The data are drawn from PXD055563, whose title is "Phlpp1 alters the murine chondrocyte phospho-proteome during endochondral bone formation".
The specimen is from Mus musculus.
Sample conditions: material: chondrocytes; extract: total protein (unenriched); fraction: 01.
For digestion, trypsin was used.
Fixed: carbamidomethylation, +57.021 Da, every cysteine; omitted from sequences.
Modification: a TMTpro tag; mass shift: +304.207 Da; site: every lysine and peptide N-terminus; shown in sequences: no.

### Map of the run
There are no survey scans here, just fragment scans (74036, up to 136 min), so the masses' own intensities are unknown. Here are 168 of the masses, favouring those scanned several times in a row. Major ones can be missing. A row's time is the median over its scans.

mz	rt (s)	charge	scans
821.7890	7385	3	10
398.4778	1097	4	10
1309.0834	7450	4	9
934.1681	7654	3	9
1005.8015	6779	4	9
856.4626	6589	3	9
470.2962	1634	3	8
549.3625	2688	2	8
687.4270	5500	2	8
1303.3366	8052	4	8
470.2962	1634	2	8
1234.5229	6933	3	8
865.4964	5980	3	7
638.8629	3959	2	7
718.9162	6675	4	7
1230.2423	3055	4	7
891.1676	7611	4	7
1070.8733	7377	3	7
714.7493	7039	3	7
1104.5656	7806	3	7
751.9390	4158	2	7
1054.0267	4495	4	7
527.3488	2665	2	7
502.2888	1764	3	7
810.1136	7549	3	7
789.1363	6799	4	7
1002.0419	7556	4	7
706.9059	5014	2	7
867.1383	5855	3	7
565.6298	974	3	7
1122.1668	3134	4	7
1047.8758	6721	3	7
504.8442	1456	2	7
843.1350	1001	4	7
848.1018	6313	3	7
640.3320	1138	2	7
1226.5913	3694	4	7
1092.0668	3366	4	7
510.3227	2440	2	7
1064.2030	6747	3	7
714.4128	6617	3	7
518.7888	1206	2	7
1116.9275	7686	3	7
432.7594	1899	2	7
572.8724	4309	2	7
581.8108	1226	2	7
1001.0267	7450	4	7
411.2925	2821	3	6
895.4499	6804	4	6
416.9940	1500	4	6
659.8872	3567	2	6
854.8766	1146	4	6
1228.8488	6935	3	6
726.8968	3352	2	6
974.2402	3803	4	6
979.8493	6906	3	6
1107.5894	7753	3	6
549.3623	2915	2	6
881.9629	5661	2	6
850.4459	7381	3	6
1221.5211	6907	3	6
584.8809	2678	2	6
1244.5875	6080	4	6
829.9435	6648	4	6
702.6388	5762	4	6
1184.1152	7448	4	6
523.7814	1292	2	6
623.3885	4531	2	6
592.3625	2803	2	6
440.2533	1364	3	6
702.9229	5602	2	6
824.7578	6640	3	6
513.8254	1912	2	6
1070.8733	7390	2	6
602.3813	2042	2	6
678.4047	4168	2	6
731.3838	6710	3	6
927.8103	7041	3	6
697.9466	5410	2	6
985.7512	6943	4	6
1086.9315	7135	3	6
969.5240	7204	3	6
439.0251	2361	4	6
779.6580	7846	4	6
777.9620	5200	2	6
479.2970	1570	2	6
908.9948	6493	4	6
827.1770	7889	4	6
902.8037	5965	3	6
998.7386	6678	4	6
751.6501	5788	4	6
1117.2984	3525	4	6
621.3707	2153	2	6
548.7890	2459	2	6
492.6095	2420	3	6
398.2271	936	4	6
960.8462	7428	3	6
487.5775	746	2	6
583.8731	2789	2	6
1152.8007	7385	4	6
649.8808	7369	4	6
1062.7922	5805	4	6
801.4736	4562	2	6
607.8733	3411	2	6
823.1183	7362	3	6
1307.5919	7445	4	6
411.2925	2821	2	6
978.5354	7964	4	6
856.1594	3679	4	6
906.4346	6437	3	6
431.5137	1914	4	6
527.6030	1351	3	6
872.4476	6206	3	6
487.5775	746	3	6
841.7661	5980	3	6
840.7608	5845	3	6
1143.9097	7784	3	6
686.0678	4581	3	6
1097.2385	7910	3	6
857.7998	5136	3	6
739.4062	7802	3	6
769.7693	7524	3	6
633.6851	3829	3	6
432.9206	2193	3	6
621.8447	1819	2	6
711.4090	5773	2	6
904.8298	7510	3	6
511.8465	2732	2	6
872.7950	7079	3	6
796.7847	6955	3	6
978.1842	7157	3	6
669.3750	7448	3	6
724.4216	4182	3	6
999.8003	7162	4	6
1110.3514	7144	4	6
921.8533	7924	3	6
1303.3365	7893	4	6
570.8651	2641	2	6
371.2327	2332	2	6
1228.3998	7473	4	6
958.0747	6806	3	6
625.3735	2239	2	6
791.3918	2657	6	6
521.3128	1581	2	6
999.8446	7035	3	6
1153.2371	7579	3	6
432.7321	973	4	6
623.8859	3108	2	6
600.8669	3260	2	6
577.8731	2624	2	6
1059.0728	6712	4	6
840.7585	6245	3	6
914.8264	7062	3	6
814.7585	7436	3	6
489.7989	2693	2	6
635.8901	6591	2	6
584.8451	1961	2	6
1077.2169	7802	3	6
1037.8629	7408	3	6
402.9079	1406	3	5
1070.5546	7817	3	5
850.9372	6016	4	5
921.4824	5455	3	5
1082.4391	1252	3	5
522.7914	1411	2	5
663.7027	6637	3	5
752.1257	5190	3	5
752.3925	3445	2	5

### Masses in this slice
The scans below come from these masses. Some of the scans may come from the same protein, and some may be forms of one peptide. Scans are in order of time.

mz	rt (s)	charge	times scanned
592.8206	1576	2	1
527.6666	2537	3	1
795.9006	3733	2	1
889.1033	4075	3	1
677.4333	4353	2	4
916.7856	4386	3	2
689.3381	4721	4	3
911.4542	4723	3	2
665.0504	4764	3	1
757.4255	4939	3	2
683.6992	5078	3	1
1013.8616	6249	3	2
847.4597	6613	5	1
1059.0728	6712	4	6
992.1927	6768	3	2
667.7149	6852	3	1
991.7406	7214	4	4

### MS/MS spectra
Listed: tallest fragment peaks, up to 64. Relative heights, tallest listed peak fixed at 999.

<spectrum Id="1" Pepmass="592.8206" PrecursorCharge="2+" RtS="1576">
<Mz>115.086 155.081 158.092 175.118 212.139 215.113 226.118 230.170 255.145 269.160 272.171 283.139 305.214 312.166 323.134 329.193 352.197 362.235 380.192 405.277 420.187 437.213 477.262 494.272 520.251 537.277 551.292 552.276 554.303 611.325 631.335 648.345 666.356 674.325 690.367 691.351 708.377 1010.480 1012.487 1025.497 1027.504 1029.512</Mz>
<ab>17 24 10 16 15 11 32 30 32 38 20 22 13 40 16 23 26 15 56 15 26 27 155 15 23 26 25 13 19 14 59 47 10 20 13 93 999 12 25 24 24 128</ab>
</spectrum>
Matches: {"GDPGPQGPR": "almost certain, 99%"}
From: Collagen alpha-1(XI) chain (Col11a1, Q61245) (or a close relative)
Explained peaks:
155.081 internal PG
158.092 y1-NH3+
175.118 y1+
226.118 internal PQ
255.145 y2-NH3+
272.171 y2+
283.139 internal GPQ
305.214 intact tag
312.166 y3-NH3+
329.193 y3+
362.235 b1+
380.192 internal PGPQ
437.213 internal PGPQG
477.262 b2+
537.277 y5-NH3+
554.303 y5+
611.325 y6+
631.335 b4+
691.351 y7-NH3+
708.377 y7+

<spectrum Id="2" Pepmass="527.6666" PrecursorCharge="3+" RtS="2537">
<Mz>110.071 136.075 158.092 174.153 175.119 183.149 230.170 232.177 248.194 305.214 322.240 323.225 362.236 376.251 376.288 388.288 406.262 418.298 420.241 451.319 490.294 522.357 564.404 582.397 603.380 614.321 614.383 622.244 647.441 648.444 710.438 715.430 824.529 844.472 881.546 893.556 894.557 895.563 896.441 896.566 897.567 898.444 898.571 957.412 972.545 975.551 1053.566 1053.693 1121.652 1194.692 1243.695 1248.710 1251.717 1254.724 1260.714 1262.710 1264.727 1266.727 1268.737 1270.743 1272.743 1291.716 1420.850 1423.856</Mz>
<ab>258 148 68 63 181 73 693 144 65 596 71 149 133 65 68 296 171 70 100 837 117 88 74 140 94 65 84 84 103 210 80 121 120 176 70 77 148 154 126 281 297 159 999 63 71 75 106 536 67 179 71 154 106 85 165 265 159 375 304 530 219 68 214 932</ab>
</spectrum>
Matches: no peptide assigned

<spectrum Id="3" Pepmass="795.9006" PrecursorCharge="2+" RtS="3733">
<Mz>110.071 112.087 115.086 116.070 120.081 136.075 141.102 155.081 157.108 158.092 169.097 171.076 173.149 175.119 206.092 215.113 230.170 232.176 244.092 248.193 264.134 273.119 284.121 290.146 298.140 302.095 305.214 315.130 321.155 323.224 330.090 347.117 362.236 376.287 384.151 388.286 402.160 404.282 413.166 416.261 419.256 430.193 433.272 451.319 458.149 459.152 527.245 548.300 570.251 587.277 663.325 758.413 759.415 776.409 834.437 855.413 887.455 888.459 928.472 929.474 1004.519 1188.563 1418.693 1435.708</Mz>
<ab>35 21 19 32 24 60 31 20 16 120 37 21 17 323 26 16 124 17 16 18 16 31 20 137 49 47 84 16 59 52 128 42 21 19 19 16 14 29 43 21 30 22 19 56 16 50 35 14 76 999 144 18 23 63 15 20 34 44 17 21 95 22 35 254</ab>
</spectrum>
Matches: {"NEDIIDPAEDR": "almost certain, 99%"}
From: Netrin receptor UNC5C (Unc5c, O08747)
Explained peaks:
112.087 imm. R-NH3
141.102 internal PA-CO
157.108 y1-H2O+
158.092 y1-NH3+
169.097 internal PA
175.119 y1+
273.119 y2-NH3+
290.146 y2+
298.140 internal PAE
305.214 intact tag
402.160 y3-NH3+
413.166 internal DPAE
419.256 b1+
548.300 b2+
570.251 y5-NH3+
587.277 y5+
663.325 b3+
776.409 b4+
928.472 y8+
1004.519 b6+

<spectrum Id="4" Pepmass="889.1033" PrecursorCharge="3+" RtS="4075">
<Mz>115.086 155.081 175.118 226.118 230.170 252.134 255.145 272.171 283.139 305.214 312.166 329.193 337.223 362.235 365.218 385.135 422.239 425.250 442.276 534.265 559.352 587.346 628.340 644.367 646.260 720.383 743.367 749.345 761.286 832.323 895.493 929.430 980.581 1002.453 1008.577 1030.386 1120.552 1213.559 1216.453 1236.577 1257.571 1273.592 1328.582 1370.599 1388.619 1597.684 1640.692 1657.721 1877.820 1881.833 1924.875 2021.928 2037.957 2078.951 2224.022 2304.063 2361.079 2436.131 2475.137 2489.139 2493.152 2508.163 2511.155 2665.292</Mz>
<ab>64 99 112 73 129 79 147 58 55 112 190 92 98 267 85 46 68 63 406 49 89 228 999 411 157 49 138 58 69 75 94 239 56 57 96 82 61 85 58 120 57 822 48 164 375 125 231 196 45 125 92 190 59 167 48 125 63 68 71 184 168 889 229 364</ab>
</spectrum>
Matches: {"GPQGPPGLPGDDGMRGEDGEIGPR": "almost certain, 99%"}
From: Collagen alpha-1(XI) chain (Col11a1, Q61245)
Explained peaks:
155.081 internal GP
175.118 y1+
226.118 internal PQ
252.134 internal GPP
255.145 y2-NH3+
272.171 y2+
283.139 internal PQG
305.214 intact tag
312.166 y3-NH3+
329.193 y3+
362.235 b1+
365.218 internal PPGL
385.135 internal PGDD
422.239 internal PGLPG
425.250 y4-NH3+
442.276 y4+
534.265 y10-H2O++
559.352 a3+
587.346 b3+
628.340 y6+
644.367 b4+
743.367 y7+
895.493 b7+
929.430 y9+
980.581 a8+
1008.577 b8+
1273.592 y12+
1370.599 y13-H2O+
1388.619 y13+
1640.692 y16-NH3+
1657.721 y16+
1924.875 y19+
2021.928 y20+
2037.957 b18+
2078.951 y21+
2224.022 b20+
2304.063 y23+
2665.292 precursor+

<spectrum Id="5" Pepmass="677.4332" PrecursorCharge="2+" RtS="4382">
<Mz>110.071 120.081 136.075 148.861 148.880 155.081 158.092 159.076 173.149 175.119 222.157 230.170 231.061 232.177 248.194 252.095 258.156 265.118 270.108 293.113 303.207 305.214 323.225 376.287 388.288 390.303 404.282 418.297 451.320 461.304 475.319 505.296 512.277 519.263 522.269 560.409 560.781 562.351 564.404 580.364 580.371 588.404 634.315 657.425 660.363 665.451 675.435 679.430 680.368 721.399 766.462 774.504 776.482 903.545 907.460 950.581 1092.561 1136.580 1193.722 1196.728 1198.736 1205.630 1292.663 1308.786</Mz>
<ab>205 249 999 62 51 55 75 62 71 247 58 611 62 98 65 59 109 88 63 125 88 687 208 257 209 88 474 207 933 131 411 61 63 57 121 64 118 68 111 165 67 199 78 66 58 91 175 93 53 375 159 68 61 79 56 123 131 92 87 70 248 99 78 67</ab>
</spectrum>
Matches: {"VAISVEK": "almost certain, 99%"}
From: Collagen alpha-1(XI) chain (Col11a1, Q61245)
Explained peaks:
305.214 intact tag
376.287 a1+
404.282 b1+
451.320 y1+
475.319 b2+
560.409 a3+
562.351 y2-H2O+
580.364 y2+
588.404 b3+
657.425 b4-H2O+
675.435 b4+
679.430 y3+
766.462 y4+
774.504 b5+
903.545 b6+
950.581 y6+

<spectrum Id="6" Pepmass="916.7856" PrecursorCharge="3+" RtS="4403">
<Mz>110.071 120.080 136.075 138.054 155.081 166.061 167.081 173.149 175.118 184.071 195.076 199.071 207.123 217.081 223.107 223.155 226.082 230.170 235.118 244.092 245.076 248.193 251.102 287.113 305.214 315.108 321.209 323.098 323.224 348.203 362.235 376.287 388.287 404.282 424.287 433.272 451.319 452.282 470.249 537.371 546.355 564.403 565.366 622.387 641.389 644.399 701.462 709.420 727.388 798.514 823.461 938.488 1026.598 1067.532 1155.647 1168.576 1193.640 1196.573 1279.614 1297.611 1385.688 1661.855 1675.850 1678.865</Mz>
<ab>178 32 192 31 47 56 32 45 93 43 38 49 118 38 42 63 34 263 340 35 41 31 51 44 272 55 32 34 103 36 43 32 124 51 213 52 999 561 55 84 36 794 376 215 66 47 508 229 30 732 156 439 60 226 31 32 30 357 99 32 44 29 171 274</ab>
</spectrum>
Matches: {"FLGSNDEEM(ox)SYENNPHIK": "almost certain, 99%"}
From: Collagen alpha-1(XI) chain (Col11a1, Q61245)
Explained peaks:
110.071 imm. H
120.080 imm. F
136.075 imm. Y
207.123 internal PH-CO
217.081 internal DE-CO
223.107 internal SY-CO
226.082 internal EN-H2O
235.118 internal PH
244.092 internal EN
245.076 internal DE
251.102 internal SY
305.214 intact tag
348.203 internal PHI
424.287 a1+
451.319 y1+
452.282 b1+
537.371 a2+
564.403 y2+
565.366 b2+
622.387 b3+
701.462 y3+
709.420 b4+
798.514 y4+
823.461 b5+
938.488 b6+
1026.598 y6+
1067.532 b7+
1155.647 y7+
1168.576 a8+
1196.573 b8+
1279.614 b9-CH4SO+

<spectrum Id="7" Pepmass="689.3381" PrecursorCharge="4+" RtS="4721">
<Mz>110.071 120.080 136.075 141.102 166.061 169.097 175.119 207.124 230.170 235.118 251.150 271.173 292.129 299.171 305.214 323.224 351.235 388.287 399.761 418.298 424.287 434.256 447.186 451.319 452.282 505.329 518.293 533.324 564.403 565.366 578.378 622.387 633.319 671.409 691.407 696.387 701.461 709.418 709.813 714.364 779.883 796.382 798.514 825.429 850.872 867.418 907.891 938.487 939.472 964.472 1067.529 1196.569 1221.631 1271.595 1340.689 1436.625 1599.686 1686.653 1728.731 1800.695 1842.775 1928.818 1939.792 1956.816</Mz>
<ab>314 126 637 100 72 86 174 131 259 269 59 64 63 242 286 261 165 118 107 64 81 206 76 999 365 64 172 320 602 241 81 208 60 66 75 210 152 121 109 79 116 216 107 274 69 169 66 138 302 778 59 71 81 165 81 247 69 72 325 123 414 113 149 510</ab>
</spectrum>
Relative to scan 6, this peptide measures about 5.99 Da heavier. The peaks in common include that scan's b4+, b6+, b7+, b8+, y1+, y2+, y3+ and y4+.
Matches: {"FLGSNDEEMSYENNPHIK + a sodium ion in place of a proton (+21.982 Da) (site open)": "highly likely, 90%"}
From: Collagen alpha-1(XI) chain (Col11a1, Q61245)
Explained peaks:
110.071 imm. H
120.080 imm. F
136.075 imm. Y
207.124 internal PH-CO
235.118 internal PH
251.150 internal HI
305.214 intact tag
351.235 y3++
399.761 y4++
424.287 a1+
451.319 y1+
452.282 b1+
564.403 y2+
565.366 b2+
622.387 b3+
691.407 b4-H2O+
701.461 y3+
709.418 b4+
714.364 y9++
779.883 y10++
798.514 y4+
938.487 b6+
1067.529 b7+
1196.569 b8+
1340.689 y8+
1728.731 b12+
1842.775 b13+
1928.818 a14+
1939.792 b14-NH3+
1956.816 b14+

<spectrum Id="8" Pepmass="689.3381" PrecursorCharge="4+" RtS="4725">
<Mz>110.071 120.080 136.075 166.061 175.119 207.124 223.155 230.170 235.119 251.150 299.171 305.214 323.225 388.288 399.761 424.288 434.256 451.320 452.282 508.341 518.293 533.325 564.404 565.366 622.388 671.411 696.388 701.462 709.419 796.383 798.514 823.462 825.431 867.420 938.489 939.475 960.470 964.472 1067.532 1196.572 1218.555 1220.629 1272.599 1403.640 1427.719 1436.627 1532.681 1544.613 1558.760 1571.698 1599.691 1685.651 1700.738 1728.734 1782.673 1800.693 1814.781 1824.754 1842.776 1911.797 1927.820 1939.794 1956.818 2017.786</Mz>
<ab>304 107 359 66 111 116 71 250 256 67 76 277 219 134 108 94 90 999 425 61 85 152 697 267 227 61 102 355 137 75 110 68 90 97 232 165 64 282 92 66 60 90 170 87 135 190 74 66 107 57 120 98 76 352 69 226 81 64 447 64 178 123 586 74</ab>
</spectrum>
Matches: no reliable match

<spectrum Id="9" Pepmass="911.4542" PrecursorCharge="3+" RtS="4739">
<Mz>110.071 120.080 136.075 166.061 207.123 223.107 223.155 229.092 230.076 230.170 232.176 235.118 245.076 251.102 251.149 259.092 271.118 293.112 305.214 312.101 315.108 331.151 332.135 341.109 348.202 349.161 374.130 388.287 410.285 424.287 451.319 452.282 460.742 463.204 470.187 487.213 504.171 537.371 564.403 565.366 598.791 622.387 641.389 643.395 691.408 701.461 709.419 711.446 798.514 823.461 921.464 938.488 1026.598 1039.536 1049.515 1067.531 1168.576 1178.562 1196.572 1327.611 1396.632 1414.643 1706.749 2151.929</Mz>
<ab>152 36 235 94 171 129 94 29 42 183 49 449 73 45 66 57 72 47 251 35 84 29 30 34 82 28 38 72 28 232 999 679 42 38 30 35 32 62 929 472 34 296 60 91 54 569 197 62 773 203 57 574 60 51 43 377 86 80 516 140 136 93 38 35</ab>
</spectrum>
Relative to scan 6, the neutral mass is about 15.99 Da lighter. Shared peaks include scan 6's b6+, b7+, b8+, y1+, y2+, y3+, y4+ and y6+.
Matches: {"FLGSNDEEMSYENNPHIK": "almost certain, 99%"}
From: Collagen alpha-1(XI) chain (Col11a1, Q61245)
Explained peaks:
110.071 imm. H
120.080 imm. F
136.075 imm. Y
207.123 internal PH-CO
223.107 internal SY-CO
223.155 internal HI-CO
229.092 internal NN
230.076 internal ND
235.118 internal PH
245.076 internal DE
251.102 internal SY
251.149 internal HI
259.092 internal EE
293.112 internal YE
305.214 intact tag
348.202 internal PHI
349.161 internal NPH
374.130 internal GSND
424.287 a1+
451.319 y1+
452.282 b1+
463.204 internal NNPH
537.371 a2+
564.403 y2+
565.366 b2+
622.387 b3+
691.408 b4-H2O+
701.461 y3+
709.419 b4+
798.514 y4+
823.461 b5+
921.464 b6-NH3+
938.488 b6+
1026.598 y6+
1039.536 a7+
1049.515 b7-H2O+
1067.531 b7+
1168.576 a8+
1178.562 b8-H2O+
1196.572 b8+
1327.611 b9+
1396.632 b10-H2O+
1414.643 b10+
1706.749 b12+
2151.929 b16-NH3+

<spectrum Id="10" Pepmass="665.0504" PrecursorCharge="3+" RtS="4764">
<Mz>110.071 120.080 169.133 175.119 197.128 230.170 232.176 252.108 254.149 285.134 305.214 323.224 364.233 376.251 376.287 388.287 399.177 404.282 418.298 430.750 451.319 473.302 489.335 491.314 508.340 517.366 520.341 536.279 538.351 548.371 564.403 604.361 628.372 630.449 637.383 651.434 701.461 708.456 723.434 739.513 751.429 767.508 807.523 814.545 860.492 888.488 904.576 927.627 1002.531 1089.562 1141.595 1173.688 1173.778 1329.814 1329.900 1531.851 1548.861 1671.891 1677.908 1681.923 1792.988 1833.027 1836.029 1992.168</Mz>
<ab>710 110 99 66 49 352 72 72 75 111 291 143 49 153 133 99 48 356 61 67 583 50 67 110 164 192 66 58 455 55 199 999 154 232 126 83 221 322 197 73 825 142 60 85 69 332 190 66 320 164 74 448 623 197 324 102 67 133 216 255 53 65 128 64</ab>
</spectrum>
Matches: {"ALDFHNSPVGISK": "almost certain, 99%"}
From: Collagen alpha-1(XI) chain (Col11a1, Q61245)
Explained peaks:
110.071 imm. H
120.080 imm. F
169.133 internal PV-CO
197.128 internal PV
252.108 internal HN
254.149 internal PVG
285.134 internal FH
305.214 intact tag
376.251 b1+
399.177 internal FHN
451.319 y1+
489.335 b2+
520.341 y2-H2O+
536.279 b7-H2O++
538.351 y2+
604.361 b3+
651.434 y3+
708.456 y4+
723.434 a4+
751.429 b4+
807.523 y5+
860.492 a5+
888.488 b5+
904.576 y6+
1002.531 b6+
1089.562 b7+

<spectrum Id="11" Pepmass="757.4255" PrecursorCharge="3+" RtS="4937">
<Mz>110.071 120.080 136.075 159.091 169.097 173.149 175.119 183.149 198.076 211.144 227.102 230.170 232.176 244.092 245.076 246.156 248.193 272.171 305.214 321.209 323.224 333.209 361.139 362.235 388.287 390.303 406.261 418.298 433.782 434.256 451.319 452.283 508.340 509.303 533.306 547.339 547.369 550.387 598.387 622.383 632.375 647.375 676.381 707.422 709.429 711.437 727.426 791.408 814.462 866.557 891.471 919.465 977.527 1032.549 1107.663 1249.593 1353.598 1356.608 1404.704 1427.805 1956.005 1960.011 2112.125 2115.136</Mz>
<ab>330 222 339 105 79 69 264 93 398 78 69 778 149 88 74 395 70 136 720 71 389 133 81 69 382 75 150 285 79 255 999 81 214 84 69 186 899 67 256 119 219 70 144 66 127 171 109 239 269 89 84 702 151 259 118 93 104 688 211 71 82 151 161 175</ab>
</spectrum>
Matches: {"EKPGSWYSEFK": "almost certain, 99%"}
From: Collagen alpha-1(XI) chain (Col11a1, Q61245)
Explained peaks:
120.080 imm. F
136.075 imm. Y
159.091 imm. W
305.214 intact tag
406.261 a1+
433.782 b2++
434.256 b1+
451.319 y1+
598.387 y2+
647.375 b6++
727.426 y3+
814.462 y4+
866.557 b2+
977.527 y5+
1107.663 b5+
1404.704 y9+

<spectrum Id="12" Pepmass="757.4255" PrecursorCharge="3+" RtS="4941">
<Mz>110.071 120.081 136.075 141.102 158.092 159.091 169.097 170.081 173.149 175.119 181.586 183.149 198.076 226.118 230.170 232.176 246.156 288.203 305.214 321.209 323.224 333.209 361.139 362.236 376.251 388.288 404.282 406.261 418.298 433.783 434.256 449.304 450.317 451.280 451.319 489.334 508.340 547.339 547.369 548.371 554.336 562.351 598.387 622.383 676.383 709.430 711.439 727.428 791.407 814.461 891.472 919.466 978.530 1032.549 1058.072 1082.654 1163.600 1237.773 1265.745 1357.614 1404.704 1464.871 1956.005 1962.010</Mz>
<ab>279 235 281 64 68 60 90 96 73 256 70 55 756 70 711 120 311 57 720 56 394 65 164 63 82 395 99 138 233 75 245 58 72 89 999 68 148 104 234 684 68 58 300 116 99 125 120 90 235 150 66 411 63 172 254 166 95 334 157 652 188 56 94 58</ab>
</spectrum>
Same precursor as scan 11 and at about the same time. The peaks in common include that scan's b1+, b2++, y1+, y2+, y3+, y4+ and y9+.
Matches: {"EKPGSWYSEFK": "almost certain, 99%"}
From: Collagen alpha-1(XI) chain (Col11a1, Q61245)
Explained peaks:
120.081 imm. F
136.075 imm. Y
159.091 imm. W
305.214 intact tag
406.261 a1+
433.783 b2++
434.256 b1+
451.319 y1+
554.336 b5++
598.387 y2+
727.428 y3+
814.461 y4+
1163.600 y6+
1404.704 y9+

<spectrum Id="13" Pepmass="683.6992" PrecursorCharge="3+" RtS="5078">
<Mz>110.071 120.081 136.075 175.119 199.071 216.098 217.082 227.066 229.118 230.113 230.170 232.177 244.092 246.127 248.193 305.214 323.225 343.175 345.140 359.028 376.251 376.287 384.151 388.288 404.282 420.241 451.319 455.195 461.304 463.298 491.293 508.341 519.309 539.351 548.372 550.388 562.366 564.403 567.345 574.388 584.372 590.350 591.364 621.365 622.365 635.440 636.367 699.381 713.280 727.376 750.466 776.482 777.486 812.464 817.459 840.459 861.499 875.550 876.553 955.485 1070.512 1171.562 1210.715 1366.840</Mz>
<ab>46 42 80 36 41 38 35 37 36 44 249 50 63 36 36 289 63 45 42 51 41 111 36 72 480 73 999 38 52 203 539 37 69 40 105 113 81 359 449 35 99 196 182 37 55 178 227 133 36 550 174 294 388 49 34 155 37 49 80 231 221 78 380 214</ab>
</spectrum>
Matches: {"VYCLDDTQDALK": "almost certain, 99%"}
From: Netrin receptor UNC5C (Unc5c, O08747)
Explained peaks:
136.075 imm. Y
199.071 internal DT-H2O
216.098 internal QD-CO
217.082 internal DT
229.118 internal LD
230.113 internal TQ
244.092 internal QD
305.214 intact tag
345.140 internal DTQ
376.287 a1+
404.282 b1+
451.319 y1+
539.351 a2+
564.403 y2+
567.345 b2+
635.440 y3+
699.381 a3+
727.376 b3+
750.466 y4+
812.464 a4+
840.459 b4+
861.499 y5-NH3+
955.485 b5+
1070.512 b6+
1171.562 b7+

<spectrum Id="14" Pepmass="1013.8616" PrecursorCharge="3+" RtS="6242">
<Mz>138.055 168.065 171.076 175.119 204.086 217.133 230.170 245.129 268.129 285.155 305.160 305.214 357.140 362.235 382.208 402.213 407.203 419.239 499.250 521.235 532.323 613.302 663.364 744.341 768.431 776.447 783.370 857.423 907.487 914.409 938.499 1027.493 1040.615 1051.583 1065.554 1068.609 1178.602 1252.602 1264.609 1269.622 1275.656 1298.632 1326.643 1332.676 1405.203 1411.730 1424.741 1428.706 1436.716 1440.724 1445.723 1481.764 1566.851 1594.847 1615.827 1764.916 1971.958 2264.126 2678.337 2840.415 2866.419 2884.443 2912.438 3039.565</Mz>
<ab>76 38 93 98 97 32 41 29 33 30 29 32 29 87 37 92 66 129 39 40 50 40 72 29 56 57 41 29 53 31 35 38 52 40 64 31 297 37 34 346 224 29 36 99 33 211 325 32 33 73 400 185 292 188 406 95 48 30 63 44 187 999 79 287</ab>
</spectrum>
Matches: {"GPP(ox)GRP(ox)GLP(ox)GADGLP(ox)GPP(ox)GTMLMLPFR": "more likely than not, 70%"}
From: Collagen alpha-1(XI) chain (Col11a1, Q61245) (or a close relative), if the peptide is right
Explained peaks:
171.076 internal P(ox)G
175.119 y1+
245.129 internal ML
268.129 internal PP(ox)G
305.160 y2-NH3+
305.214 intact tag
357.140 internal P(ox)GAD
362.235 b1+
402.213 y3-NH3+
419.239 y3+
532.323 y4+
613.302 internal PP(ox)GTML
663.364 y5+
768.431 b5-NH3+
776.447 y6+
857.423 y16-NH3++
907.487 y7+
938.499 b7-NH3+
1040.615 a8+
1051.583 b8-NH3+
1065.554 y9+
1068.609 b8+
1178.602 y10+
1275.656 y11+
1332.676 y12+
1424.741 b12+
1428.706 y13-NH3+
1445.723 y13+
1481.764 b13+
1566.851 a14+
1594.847 b14+
1615.827 y15+
1764.916 b16+
1971.958 y19+
2264.126 b21+
2678.337 y26+
3039.565 precursor+

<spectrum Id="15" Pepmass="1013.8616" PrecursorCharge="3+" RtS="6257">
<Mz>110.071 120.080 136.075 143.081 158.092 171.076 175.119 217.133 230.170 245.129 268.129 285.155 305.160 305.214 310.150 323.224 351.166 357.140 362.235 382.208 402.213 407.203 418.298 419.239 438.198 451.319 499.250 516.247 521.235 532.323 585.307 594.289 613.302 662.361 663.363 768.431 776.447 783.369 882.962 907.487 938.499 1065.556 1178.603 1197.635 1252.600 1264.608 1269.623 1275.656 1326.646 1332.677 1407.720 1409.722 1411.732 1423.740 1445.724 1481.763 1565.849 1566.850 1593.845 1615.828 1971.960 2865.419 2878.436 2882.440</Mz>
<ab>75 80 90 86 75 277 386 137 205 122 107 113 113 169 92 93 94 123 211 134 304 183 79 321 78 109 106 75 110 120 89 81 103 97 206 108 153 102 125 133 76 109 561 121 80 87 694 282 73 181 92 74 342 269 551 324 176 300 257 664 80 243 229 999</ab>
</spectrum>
Matches: {"GPP(ox)GRP(ox)GLP(ox)GADGLP(ox)GPP(ox)GTMLMLPFR": "more likely than not, 70%"}
From: Collagen alpha-1(XI) chain (Col11a1, Q61245) (or a close relative), if the peptide is right
Explained peaks:
120.080 imm. F
143.081 internal P(ox)G-CO
158.092 y1-NH3+
171.076 internal P(ox)G
175.119 y1+
245.129 internal ML
268.129 internal PP(ox)G
305.160 y2-NH3+
305.214 intact tag
357.140 internal P(ox)GAD
362.235 b1+
402.213 y3-NH3+
419.239 y3+
438.198 internal P(ox)GPP(ox)G
516.247 internal P(ox)GTML
532.323 y4+
613.302 internal PP(ox)GTML
663.363 y5+
768.431 b5-NH3+
776.447 y6+
882.962 b16++
907.487 y7+
938.499 b7-NH3+
1065.556 y9+
1178.603 y10+
1275.656 y11+
1332.677 y12+
1407.720 b12-NH3+
1445.724 y13+
1481.763 b13+
1615.828 y15+
1971.960 y19+

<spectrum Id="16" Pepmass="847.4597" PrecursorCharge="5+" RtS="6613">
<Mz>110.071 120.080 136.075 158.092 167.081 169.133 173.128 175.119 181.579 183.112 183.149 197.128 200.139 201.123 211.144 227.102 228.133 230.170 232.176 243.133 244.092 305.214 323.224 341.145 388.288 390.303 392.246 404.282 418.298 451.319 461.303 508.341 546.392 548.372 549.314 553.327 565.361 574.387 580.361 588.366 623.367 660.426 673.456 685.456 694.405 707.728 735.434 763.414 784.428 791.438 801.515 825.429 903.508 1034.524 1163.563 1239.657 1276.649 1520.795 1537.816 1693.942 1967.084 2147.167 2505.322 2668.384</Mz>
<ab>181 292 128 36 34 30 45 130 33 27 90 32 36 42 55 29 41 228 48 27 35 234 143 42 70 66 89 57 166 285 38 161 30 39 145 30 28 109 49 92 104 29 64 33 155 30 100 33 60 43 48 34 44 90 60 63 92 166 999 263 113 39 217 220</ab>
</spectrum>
Matches: {"SPVFLFEDHTGKPTPENYPLFSTVNIADGK": "highly likely, 90%"}
From: Collagen alpha-1(XI) chain (Col11a1, Q61245)
Explained peaks:
110.071 imm. H
120.080 imm. F
136.075 imm. Y
244.092 internal ADG
305.214 intact tag
341.145 internal PEN
392.246 b1+
451.319 y1+
461.303 a2+
508.341 y2+
588.366 b3+
623.367 y3+
694.405 y4+
735.434 b4+
1239.657 b8+
1967.084 b12+
2147.167 b14-H2O+
2505.322 b17+
2668.384 b18+

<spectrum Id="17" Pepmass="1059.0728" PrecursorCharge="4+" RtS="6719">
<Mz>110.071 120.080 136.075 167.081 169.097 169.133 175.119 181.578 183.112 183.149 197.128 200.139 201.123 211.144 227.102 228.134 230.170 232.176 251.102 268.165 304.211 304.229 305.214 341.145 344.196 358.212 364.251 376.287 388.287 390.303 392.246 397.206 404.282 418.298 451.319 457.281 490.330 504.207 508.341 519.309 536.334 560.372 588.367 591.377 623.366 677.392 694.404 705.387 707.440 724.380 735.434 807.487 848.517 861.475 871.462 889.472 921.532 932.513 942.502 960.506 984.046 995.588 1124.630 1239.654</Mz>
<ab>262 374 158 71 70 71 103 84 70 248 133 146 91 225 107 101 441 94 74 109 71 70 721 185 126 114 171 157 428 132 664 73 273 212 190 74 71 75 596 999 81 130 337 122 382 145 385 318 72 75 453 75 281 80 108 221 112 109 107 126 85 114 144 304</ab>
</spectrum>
The same neutral mass as scan 16, in a different charge state, but 2 min later. Shared peaks include that scan's b1+, b3+, b4+, b8+, y1+, y2+, y3+ and y4+.
Matches: {"SPVFLFEDHTGKPTPENYPLFSTVNIADGK": "highly likely, 90%"}
From: Collagen alpha-1(XI) chain (Col11a1, Q61245)
Explained peaks:
110.071 imm. H
120.080 imm. F
136.075 imm. Y
169.133 internal PV-CO
183.112 internal TV-H2O
183.149 internal PL-CO
197.128 internal PV
200.139 internal NI-CO
201.123 internal TV
211.144 internal PL
227.102 internal PE
228.134 internal NI
305.214 intact tag
341.145 internal PEN
344.196 internal PVF
358.212 internal PLF
364.251 a1+
392.246 b1+
451.319 y1+
457.281 internal PVFL
490.330 y2-H2O+
504.207 internal PENY
508.341 y2+
560.372 a3+
588.367 b3+
591.377 internal TGK
623.366 y3+
694.404 y4+
707.440 a4+
735.434 b4+
807.487 y5+
848.517 b5+
921.532 y6+
984.046 b12++
995.588 b6+
1124.630 b7+
1239.654 b8+

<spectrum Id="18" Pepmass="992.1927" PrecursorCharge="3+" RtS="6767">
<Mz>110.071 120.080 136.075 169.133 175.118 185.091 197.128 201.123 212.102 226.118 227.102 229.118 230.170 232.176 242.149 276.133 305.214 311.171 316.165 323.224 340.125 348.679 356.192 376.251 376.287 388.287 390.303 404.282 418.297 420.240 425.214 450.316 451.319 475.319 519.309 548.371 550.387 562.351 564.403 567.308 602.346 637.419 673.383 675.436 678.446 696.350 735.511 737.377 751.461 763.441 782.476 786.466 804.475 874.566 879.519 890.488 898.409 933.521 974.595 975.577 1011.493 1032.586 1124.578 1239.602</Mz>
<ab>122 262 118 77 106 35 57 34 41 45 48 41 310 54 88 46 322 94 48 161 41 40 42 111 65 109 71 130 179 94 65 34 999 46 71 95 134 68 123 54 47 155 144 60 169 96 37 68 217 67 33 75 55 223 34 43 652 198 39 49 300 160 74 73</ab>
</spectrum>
Matches: {"DFESDIIDSSALNGGFQPVNIK": "almost certain, 99%"}
From: Netrin receptor UNC5C (Unc5c, O08747)
Explained peaks:
120.080 imm. F
169.133 internal PV-CO
197.128 internal PV
201.123 internal DI-CO
226.118 internal QP
229.118 internal DI
276.133 internal FQ
305.214 intact tag
311.171 internal PVN
356.192 internal ALNG
420.240 b1+
451.319 y1+
564.403 y2+
567.308 b2+
678.446 y3+
696.350 b3+
874.566 y5+
898.409 b5+
1011.493 b6+
1124.578 b7+
1239.602 b8+

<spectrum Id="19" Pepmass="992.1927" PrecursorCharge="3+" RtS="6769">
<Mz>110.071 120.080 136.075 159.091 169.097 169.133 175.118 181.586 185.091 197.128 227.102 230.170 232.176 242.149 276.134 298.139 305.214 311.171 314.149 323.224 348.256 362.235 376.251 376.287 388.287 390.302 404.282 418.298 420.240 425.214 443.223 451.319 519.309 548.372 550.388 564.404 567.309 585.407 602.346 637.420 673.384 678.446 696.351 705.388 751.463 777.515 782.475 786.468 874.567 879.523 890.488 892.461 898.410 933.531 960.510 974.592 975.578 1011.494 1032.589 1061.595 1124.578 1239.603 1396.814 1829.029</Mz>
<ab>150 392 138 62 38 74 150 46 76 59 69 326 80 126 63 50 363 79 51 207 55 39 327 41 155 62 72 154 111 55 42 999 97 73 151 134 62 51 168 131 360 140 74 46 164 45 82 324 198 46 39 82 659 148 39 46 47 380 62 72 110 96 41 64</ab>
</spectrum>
The same precursor as scan 18 and at about the same time. Shared peaks include that scan's b5+, b6+, b7+, b8+, y1+, y2+, y3+ and y5+.
Matches: {"DFESDIIDSSALNGGFQPVNIK": "almost certain, 99%"}
From: Netrin receptor UNC5C (Unc5c, O08747)
Explained peaks:
120.080 imm. F
305.214 intact tag
311.171 internal PVN
420.240 b1+
451.319 y1+
564.404 y2+
567.309 b2+
678.446 y3+
696.351 b3+
777.515 y4+
874.567 y5+
898.410 b5+
1011.494 b6+
1124.578 b7+
1239.603 b8+

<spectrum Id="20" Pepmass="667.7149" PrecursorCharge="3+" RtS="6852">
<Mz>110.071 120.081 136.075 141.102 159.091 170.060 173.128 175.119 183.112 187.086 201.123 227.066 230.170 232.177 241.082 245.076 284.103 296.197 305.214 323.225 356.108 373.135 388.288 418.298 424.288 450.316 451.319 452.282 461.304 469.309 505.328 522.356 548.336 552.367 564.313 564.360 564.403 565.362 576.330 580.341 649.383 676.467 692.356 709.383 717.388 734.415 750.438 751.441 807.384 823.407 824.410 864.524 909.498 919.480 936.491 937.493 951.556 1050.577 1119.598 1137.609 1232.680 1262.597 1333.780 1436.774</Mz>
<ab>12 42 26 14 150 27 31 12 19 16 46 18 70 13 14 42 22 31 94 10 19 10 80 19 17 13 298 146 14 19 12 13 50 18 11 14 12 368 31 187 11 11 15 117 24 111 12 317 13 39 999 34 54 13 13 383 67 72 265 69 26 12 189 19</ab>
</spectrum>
Matches: {"FQEDIISIWNK": "almost certain, 99%"}
From: Eukaryotic translation initiation factor 4E type 2 (Eif4e2, Q8BMB3)
Explained peaks:
120.081 imm. F
159.091 imm. W
173.128 internal IS-CO
183.112 internal IS-H2O
201.123 internal IS
227.066 internal ED-H2O
245.076 internal ED
305.214 intact tag
373.135 internal QED
424.288 a1+
451.319 y1+
452.282 b1+
548.336 y2-NH3+
565.362 y2+
580.341 b2+
692.356 b3-NH3+
709.383 b3+
734.415 y3-NH3+
751.441 y3+
807.384 b4-NH3+
824.410 b4+
864.524 y4+
909.498 a5+
919.480 b5-H2O+
937.493 b5+
951.556 y5+
1050.577 b6+
1119.598 b7-H2O+
1137.609 b7+
1232.680 b8-H2O+
1436.774 b9+

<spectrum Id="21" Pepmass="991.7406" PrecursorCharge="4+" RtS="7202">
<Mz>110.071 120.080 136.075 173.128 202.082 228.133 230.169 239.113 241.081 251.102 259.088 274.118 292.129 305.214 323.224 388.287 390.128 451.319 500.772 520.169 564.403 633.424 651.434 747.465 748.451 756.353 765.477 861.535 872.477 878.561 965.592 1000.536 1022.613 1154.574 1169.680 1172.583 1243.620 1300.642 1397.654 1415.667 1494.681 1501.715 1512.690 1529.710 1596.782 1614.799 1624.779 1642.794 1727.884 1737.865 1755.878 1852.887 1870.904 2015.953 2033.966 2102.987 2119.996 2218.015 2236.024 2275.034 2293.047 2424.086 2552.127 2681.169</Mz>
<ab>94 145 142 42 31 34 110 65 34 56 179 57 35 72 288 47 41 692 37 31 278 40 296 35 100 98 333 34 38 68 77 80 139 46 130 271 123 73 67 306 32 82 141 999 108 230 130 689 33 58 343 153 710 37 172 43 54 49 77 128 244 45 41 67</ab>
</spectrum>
Matches: {"HTESIQGDAGDNILDYSDGMEEIFGSLNSLK": "almost certain, 99%"}
From: Collagen alpha-1(XI) chain (Col11a1, Q61245)
Explained peaks:
110.071 imm. H
120.080 imm. F
136.075 imm. Y
202.082 internal NS
228.133 internal NI
251.102 internal YS
274.118 internal FGS-H2O
292.129 internal FGS
305.214 intact tag
451.319 y1+
500.772 b6++
564.403 y2+
633.424 y3-H2O+
651.434 y3+
747.465 y4-H2O+
748.451 y4-NH3+
756.353 b12-H2O++
765.477 y4+
861.535 y5-NH3+
872.477 b5+
878.561 y5+
965.592 y6+
1000.536 b6+
1022.613 y7+
1154.574 b8-H2O+
1169.680 y8+
1172.583 b8+
1243.620 b9+
1300.642 b10+
1397.654 b11-H2O+
1415.667 b11+
1501.715 a12+
1512.690 b12-NH3+
1529.710 b12+
1614.799 a13+
1624.779 b13-H2O+
1642.794 b13+
1727.884 a14+
1737.865 b14-H2O+
1755.878 b14+
1852.887 b15-H2O+
1870.904 b15+
2015.953 b16-H2O+
2033.966 b16+
2102.987 b17-H2O+
2218.015 b18-H2O+
2236.024 b18+
2275.034 b19-H2O+
2293.047 b19+
2424.086 b20+

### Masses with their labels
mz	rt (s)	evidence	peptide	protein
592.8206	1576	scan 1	GDPGPQGPR	Col11a1 (or a close relative)
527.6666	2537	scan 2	unknown	-
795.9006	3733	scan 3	NEDIIDPAEDR	Unc5c
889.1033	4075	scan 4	GPQGPPGLPGDDGMRGEDGEIGPR	Col11a1
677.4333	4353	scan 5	VAISVEK	Col11a1
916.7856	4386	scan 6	FLGSNDEEM(ox)SYENNPHIK	Col11a1
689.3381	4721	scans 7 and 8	FLGSNDEEMSYENNPHIK with a sodium ion in place of a proton (+21.982 Da); the site is not settled	Col11a1
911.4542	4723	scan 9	FLGSNDEEMSYENNPHIK	Col11a1
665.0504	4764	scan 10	ALDFHNSPVGISK	Col11a1
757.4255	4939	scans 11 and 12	EKPGSWYSEFK	Col11a1
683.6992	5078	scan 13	VYCLDDTQDALK	Unc5c
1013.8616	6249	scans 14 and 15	GPP(ox)GRP(ox)GLP(ox)GADGLP(ox)GPP(ox)GTMLMLPFR (uncertain)	Col11a1 (or a close relative), if the peptide is right
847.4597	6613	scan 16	SPVFLFEDHTGKPTPENYPLFSTVNIADGK	Col11a1
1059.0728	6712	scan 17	SPVFLFEDHTGKPTPENYPLFSTVNIADGK	Col11a1
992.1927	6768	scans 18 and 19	DFESDIIDSSALNGGFQPVNIK	Unc5c
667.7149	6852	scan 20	FQEDIISIWNK	Eif4e2
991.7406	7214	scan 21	HTESIQGDAGDNILDYSDGMEEIFGSLNSLK	Col11a1

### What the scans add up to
- Scans 1, 4, 5, 6, 7, 9, 10, 11, 12, 16, 17 and 21: 8 peptides of Collagen alpha-1(XI) chain (Col11a1, Q61245). These scans cover residues 43-55, 133-162, 166-172, 554-562, 617-640, 1555-1585, 1664-1674 and 1732-1749 of its 1804 residues. 1 of the peptides could also come from a close relative. Scans 14 and 15 may belong here too.
- Scans 3, 13, 18 and 19: 3 peptides of Netrin receptor UNC5C (Unc5c, O08747). These scans cover residues 204-214, 408-429 and 701-712 of its 931 residues.